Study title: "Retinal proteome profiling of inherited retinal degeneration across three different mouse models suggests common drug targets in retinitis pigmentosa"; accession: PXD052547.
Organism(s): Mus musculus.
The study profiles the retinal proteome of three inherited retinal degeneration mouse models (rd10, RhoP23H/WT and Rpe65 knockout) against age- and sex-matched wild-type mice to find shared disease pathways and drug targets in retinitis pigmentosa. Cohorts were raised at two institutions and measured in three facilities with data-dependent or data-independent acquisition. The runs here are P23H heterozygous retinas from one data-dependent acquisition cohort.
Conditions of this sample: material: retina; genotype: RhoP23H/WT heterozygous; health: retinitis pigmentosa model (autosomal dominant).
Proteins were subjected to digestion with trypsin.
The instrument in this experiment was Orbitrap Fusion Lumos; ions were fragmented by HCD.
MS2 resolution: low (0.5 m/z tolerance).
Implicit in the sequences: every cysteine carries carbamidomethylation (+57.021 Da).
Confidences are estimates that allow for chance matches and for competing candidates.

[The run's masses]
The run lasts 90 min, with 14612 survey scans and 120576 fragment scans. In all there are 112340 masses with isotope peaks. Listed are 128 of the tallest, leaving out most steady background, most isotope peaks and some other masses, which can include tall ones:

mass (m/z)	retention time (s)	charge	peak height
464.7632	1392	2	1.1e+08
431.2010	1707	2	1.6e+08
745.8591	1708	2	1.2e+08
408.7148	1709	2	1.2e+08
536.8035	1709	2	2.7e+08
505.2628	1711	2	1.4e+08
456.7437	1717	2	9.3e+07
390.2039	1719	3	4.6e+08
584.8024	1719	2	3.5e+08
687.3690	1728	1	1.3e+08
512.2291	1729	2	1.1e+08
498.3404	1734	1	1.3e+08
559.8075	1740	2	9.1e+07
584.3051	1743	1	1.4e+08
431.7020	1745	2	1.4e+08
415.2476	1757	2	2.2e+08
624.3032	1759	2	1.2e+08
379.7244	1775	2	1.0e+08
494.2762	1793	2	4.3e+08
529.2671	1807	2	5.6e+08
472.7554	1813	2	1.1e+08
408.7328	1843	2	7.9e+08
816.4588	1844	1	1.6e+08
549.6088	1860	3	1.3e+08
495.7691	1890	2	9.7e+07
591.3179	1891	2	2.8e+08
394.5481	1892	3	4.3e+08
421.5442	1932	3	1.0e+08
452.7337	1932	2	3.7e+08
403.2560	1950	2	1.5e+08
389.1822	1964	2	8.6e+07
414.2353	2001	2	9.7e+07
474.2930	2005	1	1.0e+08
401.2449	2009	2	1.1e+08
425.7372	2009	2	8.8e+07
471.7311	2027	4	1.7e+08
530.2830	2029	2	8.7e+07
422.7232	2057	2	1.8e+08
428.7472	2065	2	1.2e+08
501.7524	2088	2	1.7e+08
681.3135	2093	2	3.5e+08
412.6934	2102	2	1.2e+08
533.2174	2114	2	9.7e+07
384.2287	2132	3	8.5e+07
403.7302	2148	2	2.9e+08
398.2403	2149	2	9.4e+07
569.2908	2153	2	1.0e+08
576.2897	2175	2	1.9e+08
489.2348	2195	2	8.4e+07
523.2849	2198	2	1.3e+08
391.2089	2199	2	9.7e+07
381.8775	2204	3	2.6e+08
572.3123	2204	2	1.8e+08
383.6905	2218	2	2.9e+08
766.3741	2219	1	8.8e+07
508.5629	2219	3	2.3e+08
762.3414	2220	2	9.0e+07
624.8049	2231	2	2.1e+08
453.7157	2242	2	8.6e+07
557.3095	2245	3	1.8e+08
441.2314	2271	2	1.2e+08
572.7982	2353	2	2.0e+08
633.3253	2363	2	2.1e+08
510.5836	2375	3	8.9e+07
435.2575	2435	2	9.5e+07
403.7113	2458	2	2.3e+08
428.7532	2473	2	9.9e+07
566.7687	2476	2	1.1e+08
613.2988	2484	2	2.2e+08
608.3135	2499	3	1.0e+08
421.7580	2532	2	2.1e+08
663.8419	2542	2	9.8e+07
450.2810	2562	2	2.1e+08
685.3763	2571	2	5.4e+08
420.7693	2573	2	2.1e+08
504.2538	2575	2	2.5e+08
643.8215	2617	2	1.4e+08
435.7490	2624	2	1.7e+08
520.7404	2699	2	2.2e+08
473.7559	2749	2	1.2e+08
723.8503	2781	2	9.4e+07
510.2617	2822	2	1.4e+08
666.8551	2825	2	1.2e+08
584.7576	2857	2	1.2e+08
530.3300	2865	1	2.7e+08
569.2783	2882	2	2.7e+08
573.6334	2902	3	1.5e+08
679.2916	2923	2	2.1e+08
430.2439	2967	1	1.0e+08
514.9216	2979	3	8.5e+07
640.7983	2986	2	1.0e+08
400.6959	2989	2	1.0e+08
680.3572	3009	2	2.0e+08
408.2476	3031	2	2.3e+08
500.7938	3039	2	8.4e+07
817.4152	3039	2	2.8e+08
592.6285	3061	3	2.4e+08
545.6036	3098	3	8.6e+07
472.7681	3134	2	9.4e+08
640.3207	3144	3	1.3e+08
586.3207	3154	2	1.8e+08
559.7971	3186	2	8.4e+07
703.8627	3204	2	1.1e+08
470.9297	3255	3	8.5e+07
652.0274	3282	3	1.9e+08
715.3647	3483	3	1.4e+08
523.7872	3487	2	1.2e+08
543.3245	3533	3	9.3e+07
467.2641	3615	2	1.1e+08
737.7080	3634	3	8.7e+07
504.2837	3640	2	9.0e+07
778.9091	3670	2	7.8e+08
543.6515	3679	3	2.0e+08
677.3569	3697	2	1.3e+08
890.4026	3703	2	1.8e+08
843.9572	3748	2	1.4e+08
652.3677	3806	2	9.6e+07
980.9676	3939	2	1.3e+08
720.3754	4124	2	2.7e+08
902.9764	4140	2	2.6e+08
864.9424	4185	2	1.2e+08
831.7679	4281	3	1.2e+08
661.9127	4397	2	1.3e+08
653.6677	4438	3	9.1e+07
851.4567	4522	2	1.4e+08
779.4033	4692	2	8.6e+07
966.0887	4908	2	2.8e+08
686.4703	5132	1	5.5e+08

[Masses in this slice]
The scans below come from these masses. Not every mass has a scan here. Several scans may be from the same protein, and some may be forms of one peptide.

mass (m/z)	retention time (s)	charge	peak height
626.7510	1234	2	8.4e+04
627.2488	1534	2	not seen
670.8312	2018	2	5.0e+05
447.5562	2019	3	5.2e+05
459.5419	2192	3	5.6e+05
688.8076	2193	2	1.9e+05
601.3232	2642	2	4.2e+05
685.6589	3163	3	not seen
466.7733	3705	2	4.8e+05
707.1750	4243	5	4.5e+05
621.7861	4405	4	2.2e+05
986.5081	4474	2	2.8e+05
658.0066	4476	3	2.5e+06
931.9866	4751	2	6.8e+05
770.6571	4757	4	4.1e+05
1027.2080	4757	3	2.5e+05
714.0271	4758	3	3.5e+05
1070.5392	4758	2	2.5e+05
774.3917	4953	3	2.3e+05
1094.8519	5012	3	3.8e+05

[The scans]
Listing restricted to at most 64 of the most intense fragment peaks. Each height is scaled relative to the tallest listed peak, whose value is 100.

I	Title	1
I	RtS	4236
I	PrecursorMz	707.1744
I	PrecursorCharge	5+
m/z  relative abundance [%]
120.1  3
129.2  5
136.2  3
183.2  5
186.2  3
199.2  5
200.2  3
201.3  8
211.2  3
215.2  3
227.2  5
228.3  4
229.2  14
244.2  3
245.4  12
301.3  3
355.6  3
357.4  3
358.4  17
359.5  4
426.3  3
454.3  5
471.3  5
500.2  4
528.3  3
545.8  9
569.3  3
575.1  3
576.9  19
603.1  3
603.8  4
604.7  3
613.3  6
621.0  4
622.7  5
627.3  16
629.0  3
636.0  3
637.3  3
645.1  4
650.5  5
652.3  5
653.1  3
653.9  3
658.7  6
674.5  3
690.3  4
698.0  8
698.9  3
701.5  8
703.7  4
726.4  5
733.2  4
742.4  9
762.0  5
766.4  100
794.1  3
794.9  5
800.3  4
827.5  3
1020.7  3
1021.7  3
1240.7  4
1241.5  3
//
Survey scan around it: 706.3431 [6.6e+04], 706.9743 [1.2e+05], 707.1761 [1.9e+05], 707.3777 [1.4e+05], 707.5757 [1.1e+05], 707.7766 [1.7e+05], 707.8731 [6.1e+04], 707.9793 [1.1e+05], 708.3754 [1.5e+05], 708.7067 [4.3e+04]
Identified fragments: y2 +PK (244.2), y3 +G (301.3), b2 +ID (229.2), b3 +E (358.4), b4 +L (471.3), y1-H2O (129.2), b2-H2O (211.2), a2 (201.3), F immonium (120.1), Y immonium (136.2), b3 iso1 (359.5)
Top candidate: IDELPEGAVKPPANKYPIFFFGTHETAFLGPK selected as M+1 (0.55); IDELPEGAVKPPAN(deam)KYPIFFFGTHETAFLGPK (0.25)
Deamidation and a 13C precursor both add about 1 Da.

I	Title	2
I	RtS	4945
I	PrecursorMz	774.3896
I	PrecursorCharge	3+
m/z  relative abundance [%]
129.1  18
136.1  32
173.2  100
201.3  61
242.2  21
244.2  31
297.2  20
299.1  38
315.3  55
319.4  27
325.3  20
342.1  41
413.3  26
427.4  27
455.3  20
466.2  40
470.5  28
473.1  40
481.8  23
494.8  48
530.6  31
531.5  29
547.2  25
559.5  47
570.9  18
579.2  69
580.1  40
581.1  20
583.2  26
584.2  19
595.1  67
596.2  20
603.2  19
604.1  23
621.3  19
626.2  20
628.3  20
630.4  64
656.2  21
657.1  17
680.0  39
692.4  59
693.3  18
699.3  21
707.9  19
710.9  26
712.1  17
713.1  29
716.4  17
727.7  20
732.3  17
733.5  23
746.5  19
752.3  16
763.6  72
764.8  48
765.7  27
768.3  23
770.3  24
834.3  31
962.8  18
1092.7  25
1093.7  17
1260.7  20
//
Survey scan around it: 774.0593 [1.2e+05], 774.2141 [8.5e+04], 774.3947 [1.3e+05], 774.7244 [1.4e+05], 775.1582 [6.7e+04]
Identified fragments: y3 +GDK (319.4), y4 +M(ox) (466.2), y5 +L (579.2), y6 +I (692.4), y7 +A (763.6), y8 +A (834.3), y9 +Q (962.8), y9(2+) (481.8), y13 (1260.7), b2 +SI (201.3), b3 +N (315.3), b6 +PDE (656.2), b11(2+) (559.5), b12(2+) +A (595.1), b13(2+) +A (630.4), b14(2+) +V (680.0), y1-H2O (129.1), y7-NH3 (746.5), b3-H2O (297.2), a2 (173.2), a6 (628.3), p-H2O(3+) (768.3), Y immonium (136.1), y6 iso1 (693.3)
Top candidate: SINPDEAVAYGAAVQAAILM(ox)GDK selected as M+1 (0.90)

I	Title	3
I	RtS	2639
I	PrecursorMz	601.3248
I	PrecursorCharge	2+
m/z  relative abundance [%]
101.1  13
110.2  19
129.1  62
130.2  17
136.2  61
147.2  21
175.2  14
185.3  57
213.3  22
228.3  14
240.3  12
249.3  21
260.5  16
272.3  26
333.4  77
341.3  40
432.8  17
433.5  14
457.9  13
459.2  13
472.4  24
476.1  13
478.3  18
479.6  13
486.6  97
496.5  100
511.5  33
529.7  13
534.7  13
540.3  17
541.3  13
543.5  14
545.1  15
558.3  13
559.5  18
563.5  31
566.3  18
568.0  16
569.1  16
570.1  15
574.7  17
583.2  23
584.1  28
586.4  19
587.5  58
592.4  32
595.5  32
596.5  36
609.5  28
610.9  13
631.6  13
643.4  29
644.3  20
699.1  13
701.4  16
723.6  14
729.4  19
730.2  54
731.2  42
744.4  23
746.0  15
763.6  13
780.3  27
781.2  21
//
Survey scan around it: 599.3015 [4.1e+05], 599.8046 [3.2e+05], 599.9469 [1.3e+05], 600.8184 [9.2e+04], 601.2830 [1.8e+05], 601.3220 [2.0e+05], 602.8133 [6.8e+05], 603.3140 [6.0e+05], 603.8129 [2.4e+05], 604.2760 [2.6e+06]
Identified fragments: y1 +R (175.2), y2 +P (272.3), y5 +NSL (586.4), y6 +G (643.4), y10(2+) (545.1), b2 +IV (213.3), b3 +Q (341.3), b5 +MS (559.5), a2 (185.3), b4 or y4 (472.4), p-H2O(2+) (592.4)
Top candidate: IVQMSGNSLPR (0.99)

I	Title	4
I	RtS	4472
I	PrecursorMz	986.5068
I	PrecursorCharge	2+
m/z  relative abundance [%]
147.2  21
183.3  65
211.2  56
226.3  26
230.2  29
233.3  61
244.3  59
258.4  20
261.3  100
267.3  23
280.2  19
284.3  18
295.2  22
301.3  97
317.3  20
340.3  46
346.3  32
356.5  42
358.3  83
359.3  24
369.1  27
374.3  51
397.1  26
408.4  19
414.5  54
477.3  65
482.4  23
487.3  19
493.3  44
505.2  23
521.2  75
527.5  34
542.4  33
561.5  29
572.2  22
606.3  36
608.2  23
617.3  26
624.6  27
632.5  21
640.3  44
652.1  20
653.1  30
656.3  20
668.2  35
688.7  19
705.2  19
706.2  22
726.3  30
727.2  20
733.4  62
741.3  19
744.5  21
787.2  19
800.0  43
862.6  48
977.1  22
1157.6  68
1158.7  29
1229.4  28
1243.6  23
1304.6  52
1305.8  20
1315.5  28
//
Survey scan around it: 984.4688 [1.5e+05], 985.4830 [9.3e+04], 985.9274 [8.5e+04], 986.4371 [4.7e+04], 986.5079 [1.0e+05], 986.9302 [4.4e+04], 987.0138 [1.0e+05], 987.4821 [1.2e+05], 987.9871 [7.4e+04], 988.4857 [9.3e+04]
Identified fragments: y1 +K (147.2), y2 +P (244.3), y3 +G (301.3), y4 +L (414.5), y5 +F (561.5), y6 +A (632.5), y7 +T (733.4), y8 +E (862.6), y11 +GTH (1157.6), y12 +F (1304.6), y12(2+) (653.1), y13(2+) +F (726.3), y14(2+) +F (800.0), b2 +YP (261.3), b3 +I (374.3), b4 +F (521.2), b5 +F (668.2), y2-H2O (226.3), y3-NH3 (284.3), a2 (233.3), a3 (346.3), y11 iso1 (1158.7), y12 iso1 (1305.8)
Top candidate: YPIFFFGTHETAFLGPK (0.99)

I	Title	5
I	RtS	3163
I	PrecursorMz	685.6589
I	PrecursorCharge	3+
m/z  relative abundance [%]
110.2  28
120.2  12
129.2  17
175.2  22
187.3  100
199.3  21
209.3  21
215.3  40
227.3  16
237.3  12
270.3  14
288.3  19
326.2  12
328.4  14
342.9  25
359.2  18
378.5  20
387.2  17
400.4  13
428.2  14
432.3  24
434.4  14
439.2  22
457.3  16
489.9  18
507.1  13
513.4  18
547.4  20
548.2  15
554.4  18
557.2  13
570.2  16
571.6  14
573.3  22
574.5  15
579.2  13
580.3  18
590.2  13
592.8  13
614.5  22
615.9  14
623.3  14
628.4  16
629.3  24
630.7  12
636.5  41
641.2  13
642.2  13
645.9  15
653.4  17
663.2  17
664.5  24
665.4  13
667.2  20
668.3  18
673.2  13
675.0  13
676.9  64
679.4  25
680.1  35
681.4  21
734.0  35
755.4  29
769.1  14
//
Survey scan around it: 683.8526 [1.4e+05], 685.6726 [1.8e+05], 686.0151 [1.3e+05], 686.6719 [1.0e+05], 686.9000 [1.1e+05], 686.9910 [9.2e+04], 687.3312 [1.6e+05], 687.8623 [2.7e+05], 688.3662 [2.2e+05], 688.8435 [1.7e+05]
Identified fragments: y1 +R (175.2), y5 (573.3), y11(2+) (636.5), y13(2+) +TH (755.4), b2 +TI (215.3), b3 +I (328.4), a2 (187.3), p-H2O(3+) (680.1), H immonium (110.2)
Top candidate: TIIMSTHHMDEADLLGDR (0.90)

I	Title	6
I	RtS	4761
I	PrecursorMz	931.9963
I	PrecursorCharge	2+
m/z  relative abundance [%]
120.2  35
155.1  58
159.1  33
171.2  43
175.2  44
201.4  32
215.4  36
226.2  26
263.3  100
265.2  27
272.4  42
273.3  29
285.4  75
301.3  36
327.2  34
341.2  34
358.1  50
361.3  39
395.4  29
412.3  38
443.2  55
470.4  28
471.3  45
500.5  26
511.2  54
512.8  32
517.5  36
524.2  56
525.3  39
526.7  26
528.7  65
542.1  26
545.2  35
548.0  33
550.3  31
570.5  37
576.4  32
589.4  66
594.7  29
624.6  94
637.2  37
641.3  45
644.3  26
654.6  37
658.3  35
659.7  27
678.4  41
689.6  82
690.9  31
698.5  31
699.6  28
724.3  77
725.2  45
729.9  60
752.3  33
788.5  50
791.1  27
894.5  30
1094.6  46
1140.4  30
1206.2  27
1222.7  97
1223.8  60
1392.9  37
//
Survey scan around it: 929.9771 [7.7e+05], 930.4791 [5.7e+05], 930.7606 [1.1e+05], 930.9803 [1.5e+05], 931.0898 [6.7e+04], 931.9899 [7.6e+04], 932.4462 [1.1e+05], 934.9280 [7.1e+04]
Identified fragments: y1 +R (175.2), y3 +AD (361.3), y4 +Y (524.2), y5 +L (637.2), y6 +S (724.3), y8 +GL (894.5), y10 +SL (1094.6), y10(2+) (548.0), y11 +Q (1222.7), y13 +GI (1392.9), b2 +VA (171.2), b3 +N (285.4), b4 +W (471.3), b6 +GI (641.3), b5-NH3 (511.2), a5 (500.5), W immonium (159.1), y6 iso1 (725.2), y11 iso1 (1223.8)
Top candidate: VANWGIQSLGLSLYADR (0.99)

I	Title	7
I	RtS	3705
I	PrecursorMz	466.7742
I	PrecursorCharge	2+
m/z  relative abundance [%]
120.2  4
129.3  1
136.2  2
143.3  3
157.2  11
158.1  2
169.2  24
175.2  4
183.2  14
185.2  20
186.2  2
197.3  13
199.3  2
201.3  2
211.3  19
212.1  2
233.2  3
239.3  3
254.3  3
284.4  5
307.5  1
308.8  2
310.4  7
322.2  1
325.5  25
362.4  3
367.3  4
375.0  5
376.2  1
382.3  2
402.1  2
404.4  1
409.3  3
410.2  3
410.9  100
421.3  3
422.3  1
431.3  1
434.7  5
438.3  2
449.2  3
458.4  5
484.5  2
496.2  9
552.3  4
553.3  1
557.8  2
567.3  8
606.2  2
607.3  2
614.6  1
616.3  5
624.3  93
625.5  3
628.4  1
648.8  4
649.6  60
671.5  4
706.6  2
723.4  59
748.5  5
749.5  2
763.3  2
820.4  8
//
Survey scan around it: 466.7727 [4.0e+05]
Identified fragments: y1 +R (175.2), y3 +FV (421.3), y4 +M (552.3), y5 +P (649.6), y5(2+) (325.5), y6 +V (748.5), y6(2+) (375.0), b2 +AL (185.2), b3 +V (284.4), a2 or y1-H2O (157.2), F immonium (120.2), y4 iso1 (553.3), y6 iso1 (749.5)
Top candidate: ALVPMFVR (0.90)

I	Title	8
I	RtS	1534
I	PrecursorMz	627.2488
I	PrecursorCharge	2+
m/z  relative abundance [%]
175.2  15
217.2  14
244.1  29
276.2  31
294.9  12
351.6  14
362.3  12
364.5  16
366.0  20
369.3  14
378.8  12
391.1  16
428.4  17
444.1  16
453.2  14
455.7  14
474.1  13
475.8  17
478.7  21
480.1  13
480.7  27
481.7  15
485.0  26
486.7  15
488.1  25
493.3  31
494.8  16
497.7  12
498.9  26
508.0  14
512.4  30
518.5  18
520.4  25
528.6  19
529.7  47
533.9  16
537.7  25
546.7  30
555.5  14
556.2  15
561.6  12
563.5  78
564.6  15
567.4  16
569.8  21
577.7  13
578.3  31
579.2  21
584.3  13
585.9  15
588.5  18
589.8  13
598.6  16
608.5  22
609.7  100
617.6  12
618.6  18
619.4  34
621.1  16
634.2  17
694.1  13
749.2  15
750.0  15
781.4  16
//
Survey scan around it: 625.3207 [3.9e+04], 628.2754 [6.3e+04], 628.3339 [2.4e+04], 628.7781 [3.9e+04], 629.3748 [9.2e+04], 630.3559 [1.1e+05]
Identified fragments: y2 +TR (276.2), y5 +GN(deam)D (563.5), y6 +A (634.2), y7 +D (749.2), b3-H2O (244.1), y1 or b2 (175.2), b4 or y3 (391.1), y5 iso1 (564.6)
Top candidate: SSSEGGDAGN(deam)DTR (0.95)

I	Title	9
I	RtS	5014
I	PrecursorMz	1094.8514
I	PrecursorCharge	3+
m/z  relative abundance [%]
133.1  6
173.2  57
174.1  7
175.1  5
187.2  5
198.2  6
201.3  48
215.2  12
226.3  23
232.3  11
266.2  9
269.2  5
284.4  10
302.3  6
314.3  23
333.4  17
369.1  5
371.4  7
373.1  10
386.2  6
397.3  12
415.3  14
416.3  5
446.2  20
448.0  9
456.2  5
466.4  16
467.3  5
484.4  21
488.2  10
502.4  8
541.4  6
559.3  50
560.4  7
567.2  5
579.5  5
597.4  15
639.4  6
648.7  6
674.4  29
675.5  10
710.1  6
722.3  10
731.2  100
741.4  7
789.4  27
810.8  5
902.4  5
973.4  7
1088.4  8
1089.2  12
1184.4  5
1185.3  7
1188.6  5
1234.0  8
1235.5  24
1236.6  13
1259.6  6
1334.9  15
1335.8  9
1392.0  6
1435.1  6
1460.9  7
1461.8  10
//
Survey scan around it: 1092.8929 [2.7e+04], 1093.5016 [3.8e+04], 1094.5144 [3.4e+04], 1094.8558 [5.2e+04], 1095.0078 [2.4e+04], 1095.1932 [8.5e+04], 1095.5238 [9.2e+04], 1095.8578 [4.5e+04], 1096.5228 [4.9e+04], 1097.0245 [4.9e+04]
Identified fragments: y2 +GR (232.3), y3 +T (333.4), y4 +L (446.2), y5 +L (559.3), y6 +D (674.4), y7 +D (789.4), y8 +I (902.4), y9 +A (973.4), y10 +D (1088.4), y11 +F (1235.5), y13 +PQ (1460.9), y13(2+) (731.2), y14(2+) +C (810.8), y20(2+) (1184.4), y21(2+) +V (1234.0), y23(2+) +SD (1334.9), b2 +SI (201.3), b3 +L (314.3), b4 +T (415.3), b5 +S (502.4), y2-NH3 (215.2), y5-H2O (541.4), b4-H2O (397.3), b5-H2O (484.4), b6-H2O (597.4), b14-H2O(2+) (741.4), a2 (173.2), b4 iso1 (416.3), y5 iso1 (560.4), y6 iso1 (675.5), y11 iso1 (1236.6)
Top candidate: SILTSISDVHQNM(ox)GYCPQFDAIDDLLTGR (0.99)

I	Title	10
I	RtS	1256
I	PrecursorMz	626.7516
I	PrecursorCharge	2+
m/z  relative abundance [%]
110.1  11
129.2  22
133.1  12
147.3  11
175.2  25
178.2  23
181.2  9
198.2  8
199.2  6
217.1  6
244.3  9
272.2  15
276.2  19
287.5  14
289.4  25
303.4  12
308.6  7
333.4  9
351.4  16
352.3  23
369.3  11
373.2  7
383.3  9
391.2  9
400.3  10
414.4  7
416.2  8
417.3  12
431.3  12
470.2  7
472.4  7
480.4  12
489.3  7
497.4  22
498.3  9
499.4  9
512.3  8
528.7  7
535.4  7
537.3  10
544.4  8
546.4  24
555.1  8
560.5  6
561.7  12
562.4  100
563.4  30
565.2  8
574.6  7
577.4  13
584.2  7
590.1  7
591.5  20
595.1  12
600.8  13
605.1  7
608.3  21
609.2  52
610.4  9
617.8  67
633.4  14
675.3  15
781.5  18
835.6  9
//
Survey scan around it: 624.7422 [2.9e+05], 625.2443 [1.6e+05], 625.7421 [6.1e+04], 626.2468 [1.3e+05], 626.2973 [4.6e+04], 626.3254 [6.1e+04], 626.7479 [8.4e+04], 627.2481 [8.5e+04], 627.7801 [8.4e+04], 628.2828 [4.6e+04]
Identified fragments: y1 +R (175.2), y2 +Q (303.4), y3 +Q (431.3), y4 +D (546.4), y5 +E (675.3), y6 +C (835.6), b2 +CQ (289.4), b3 +Q (417.3), b4 +C (577.4), y3-NH3 (414.4), b2-NH3 (272.2), b3-NH3 (400.3), b4-NH3 (560.5), a1 (133.1)
Top candidate: CQQCEDQQR selected as M+1 (0.90)

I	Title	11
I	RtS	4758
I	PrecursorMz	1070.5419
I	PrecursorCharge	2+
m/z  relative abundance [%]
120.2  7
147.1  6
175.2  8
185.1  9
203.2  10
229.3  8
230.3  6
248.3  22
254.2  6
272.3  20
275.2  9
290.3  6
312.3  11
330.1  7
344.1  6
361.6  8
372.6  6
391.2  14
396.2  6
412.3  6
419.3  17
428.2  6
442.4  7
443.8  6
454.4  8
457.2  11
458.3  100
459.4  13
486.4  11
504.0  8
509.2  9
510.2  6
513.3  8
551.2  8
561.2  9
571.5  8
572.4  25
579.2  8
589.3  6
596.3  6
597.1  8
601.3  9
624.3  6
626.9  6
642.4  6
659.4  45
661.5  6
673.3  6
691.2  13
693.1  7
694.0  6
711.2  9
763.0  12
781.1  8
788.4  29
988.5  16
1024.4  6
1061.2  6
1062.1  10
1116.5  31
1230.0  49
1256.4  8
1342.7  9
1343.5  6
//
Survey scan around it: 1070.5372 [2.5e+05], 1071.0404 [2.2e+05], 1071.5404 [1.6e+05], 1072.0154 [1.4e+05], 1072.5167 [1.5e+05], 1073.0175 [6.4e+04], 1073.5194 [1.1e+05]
Identified fragments: y1 +K (147.1), y2 +T (248.3), y4 +PL (458.3), y5 +N (572.4), y6 +S (659.4), y7 +E (788.4), y9 +SL (988.5), y10 +Q (1116.5), y11 +I (1230.0), y12 +L (1342.7), b2 +TT (203.2), b3 +S (290.3), b5 +FC (597.1), b6 +N (711.2), b9 +SLI (1024.4), y3-NH3 (344.1), y6-NH3 (642.4), b2-H2O (185.1), b3-H2O (272.3), b4-H2O (419.3), b5-H2O (579.2), b6-H2O (693.1), b7-NH3 (781.1), a2 (175.2), F immonium (120.2), y4 iso1 (459.4)
Top candidate: TTSFCNSLIQSLESNPLTK (0.99)

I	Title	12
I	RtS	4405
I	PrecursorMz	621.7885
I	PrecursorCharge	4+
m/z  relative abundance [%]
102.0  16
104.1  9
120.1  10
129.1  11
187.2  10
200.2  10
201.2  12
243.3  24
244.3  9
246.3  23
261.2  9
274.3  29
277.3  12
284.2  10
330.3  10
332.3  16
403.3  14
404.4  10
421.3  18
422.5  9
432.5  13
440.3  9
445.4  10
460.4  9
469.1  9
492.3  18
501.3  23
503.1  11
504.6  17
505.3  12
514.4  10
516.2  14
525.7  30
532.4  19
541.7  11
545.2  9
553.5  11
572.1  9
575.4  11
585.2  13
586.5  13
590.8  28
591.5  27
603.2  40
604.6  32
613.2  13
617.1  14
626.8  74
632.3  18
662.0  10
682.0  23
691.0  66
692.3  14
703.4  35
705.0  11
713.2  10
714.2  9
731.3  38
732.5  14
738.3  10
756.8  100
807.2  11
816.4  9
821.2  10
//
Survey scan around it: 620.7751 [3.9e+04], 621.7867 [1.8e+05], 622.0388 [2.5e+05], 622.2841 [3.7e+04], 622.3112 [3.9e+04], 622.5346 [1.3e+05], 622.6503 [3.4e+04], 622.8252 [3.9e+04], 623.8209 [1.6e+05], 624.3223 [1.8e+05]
Identified fragments: y2 +HK (284.2), y3 +H (421.3), y5 +GL (591.5), y6 +T (692.3), y11(2+) (626.8), y12(2+) +E (691.0), y13(2+) +M (756.8), y14(2+) +E (821.2), b2 +SW (274.3), b3 +E (403.3), b4 +E (532.4), b5 +A (603.2), b6 +Q (731.3), a2 (246.3), a6 (703.4), M immonium (104.1), b6 iso1 (732.5)
Top candidate: SWEEAQLEMEAMLEDTGLHHK (0.99)

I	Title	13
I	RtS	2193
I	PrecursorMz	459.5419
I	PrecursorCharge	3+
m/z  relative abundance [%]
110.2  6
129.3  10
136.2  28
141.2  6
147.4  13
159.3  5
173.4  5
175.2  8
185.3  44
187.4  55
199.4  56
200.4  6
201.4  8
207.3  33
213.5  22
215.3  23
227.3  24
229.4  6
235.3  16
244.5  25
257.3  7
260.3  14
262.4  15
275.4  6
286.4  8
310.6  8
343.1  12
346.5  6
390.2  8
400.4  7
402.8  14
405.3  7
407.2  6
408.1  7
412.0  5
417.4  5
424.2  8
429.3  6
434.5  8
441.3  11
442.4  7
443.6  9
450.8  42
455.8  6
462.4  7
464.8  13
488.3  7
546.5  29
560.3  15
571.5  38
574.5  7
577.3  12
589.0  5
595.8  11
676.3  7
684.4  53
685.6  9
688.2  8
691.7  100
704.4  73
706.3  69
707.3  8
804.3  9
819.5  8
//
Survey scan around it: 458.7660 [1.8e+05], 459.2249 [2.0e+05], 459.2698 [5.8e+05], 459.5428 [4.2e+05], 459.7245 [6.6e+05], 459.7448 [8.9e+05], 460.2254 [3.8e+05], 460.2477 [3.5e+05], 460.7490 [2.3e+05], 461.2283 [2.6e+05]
Identified fragments: y1 +R (175.2), y2 +S (262.4), y4 +GD (434.5), y5 +H (571.5), y6 +I (684.4), y6(2+) (343.1), y7(2+) +D (400.4), y8(2+) +E (464.8), y9(2+) +Y (546.5), y10(2+) +V (595.8), b2 +AD (187.4), y4-NH3 (417.4), b5-H2O (560.3), a2 (159.3), H immonium (110.2), Y immonium (136.2)
Top candidate: ADVYEDIHGDSR (0.99)

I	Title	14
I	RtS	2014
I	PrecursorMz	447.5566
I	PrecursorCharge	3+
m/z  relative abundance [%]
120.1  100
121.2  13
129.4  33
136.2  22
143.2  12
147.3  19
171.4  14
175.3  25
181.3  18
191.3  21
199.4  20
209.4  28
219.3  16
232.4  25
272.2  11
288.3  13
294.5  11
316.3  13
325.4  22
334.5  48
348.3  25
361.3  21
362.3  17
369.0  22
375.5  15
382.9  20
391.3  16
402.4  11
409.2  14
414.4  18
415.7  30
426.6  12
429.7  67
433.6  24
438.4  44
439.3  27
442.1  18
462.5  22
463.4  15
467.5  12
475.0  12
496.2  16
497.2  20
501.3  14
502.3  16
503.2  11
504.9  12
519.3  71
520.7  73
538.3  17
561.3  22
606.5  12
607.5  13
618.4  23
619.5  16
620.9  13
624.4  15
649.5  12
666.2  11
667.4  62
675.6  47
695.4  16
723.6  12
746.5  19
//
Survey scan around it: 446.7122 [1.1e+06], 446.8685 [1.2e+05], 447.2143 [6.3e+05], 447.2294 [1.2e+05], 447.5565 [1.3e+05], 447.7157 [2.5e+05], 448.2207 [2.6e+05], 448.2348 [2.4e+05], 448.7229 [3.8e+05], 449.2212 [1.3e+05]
Identified fragments: y1 +K (147.3), y3 +DM(ox) (409.2), y4 +S (496.2), y5 +Q (624.4), y9(2+) (504.9), b5 (519.3), b6 +V (618.4), b5-NH3 (502.3), F immonium (120.1)
Top candidate: KFGDAVVQSDM(ox)K (0.99)

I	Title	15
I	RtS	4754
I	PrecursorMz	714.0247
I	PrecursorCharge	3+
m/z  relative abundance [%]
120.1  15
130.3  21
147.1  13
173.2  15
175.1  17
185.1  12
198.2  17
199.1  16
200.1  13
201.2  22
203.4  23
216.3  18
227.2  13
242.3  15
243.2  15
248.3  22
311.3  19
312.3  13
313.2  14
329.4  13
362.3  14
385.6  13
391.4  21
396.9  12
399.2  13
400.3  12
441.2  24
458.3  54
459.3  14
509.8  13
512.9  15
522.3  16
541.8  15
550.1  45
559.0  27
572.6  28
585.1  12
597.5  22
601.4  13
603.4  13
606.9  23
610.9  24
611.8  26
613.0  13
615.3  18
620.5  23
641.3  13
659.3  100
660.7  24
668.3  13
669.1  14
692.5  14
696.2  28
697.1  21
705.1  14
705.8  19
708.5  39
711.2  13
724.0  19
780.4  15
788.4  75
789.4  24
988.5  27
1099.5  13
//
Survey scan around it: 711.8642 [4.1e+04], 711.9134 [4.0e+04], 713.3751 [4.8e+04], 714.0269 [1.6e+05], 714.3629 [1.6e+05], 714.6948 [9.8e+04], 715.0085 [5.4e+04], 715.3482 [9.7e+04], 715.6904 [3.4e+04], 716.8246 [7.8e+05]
The same neutral mass as scan 11, in a different charge state and at about the same time. The peaks in common include scan 11's b5, b6, y1, y2, y4, y5, y6 and y7.
Identified fragments: y1 +K (147.1), y2 +T (248.3), y4 +PL (458.3), y5 +N (572.6), y6 +S (659.3), y7 +E (788.4), y10(2+) +QSL (559.0), y11(2+) +I (615.3), b5 (597.5), b6 +N (711.2), b9(2+) +SLI (512.9), b11(2+) +QS (620.5), y10-H2O(2+) (550.1), b2-H2O (185.1), b7-H2O (780.4), a2 (175.1), y9 or b18-H2O(2+) (988.5), p-H2O(3+) (708.5), F immonium (120.1), y4 iso1 (459.3), y7 iso1 (789.4)
Top candidate: TTSFCNSLIQSLESNPLTK (0.99)

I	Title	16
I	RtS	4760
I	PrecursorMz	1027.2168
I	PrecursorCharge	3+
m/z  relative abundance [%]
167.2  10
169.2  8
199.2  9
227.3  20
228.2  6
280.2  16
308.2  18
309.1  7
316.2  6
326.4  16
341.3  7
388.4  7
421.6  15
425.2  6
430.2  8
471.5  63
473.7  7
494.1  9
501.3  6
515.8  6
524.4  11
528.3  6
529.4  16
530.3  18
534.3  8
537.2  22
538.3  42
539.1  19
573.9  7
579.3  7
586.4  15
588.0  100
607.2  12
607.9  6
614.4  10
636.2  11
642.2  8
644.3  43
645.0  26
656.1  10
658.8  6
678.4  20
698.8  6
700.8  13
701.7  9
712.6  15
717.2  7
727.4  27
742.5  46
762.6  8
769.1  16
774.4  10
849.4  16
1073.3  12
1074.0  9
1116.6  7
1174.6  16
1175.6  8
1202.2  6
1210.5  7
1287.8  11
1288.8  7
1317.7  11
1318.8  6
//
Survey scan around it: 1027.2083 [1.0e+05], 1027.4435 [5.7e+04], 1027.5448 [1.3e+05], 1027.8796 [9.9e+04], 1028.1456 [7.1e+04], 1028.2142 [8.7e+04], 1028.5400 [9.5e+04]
Identified fragments: y4 (471.5), y5 +D (586.4), y7 +GM (774.4), y12 (1317.7), b4 (430.2), b5 +A (501.3), b6 +I (614.4), b11 (1116.6), b13(2+) +PP (656.1), b14(2+) +L (712.6), b15(2+) +L (769.1), y12 iso1 (1318.8)
Top candidate: KLSTAIALTGCPPLLLLDEPTTGMDPQAR (0.98)

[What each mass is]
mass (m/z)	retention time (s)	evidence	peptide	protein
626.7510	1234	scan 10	CQQCEDQQR selected as M+1	Slmap
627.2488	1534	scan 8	SSSEGGDAGN(deam)DTR	Hdgfl3
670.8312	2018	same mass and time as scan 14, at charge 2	KFGDAVVQSDM(ox)K	Hspa1a (or a close relative)
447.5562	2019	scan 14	KFGDAVVQSDM(ox)K	Hspa1a (or a close relative)
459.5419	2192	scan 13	ADVYEDIHGDSR	Sugp2
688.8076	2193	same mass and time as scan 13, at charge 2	ADVYEDIHGDSR	Sugp2
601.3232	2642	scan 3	IVQMSGNSLPR	Sltm
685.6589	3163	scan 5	TIIMSTHHMDEADLLGDR	Abca4
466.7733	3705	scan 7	ALVPMFVR	Por
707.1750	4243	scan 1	IDELPEGAVKPPANKYPIFFFGTHETAFLGPK selected as M+1 (uncertain)	Hdgfl3, if the peptide is right
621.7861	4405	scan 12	SWEEAQLEMEAMLEDTGLHHK	Abca4
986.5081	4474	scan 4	YPIFFFGTHETAFLGPK	Hdgfl3 (or a close relative)
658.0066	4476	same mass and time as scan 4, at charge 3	YPIFFFGTHETAFLGPK	Hdgfl3 (or a close relative)
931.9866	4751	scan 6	VANWGIQSLGLSLYADR	Abca4
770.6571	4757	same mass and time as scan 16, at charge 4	KLSTAIALTGCPPLLLLDEPTTGMDPQAR	Abca4
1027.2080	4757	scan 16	KLSTAIALTGCPPLLLLDEPTTGMDPQAR	Abca4
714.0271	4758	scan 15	TTSFCNSLIQSLESNPLTK	Abca4
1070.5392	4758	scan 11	TTSFCNSLIQSLESNPLTK	Abca4
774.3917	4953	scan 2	SINPDEAVAYGAAVQAAILM(ox)GDK selected as M+1	Hspa1a (or a close relative)
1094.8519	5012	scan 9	SILTSISDVHQNM(ox)GYCPQFDAIDDLLTGR	Abca4

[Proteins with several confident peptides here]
- Scans 2 and 14: 2 peptides of Heat shock 70 kDa protein 1A (Hspa1a, Q61696). These scans cover residues 77-88 and 362-384 of its 641 residues. Each could also come from a close relative.
- Scans 4 and 8: 2 peptides of Hepatoma-derived growth factor-related protein 3 (Hdgfl3, Q9JMG7). These scans cover residues 44-60 and 177-189 of its 202 residues. 1 of the peptides could also come from a close relative. Scan 1 may belong here too.
- Scans 5, 6, 9, 11, 12, 15 and 16: 6 peptides of Retinal-specific phospholipid-transporting ATPase ABCA4 (Abca4, O35600). These scans cover residues 366-384, 1034-1054, 1112-1129, 2001-2029, 2049-2065 and 2077-2105 of its 2310 residues.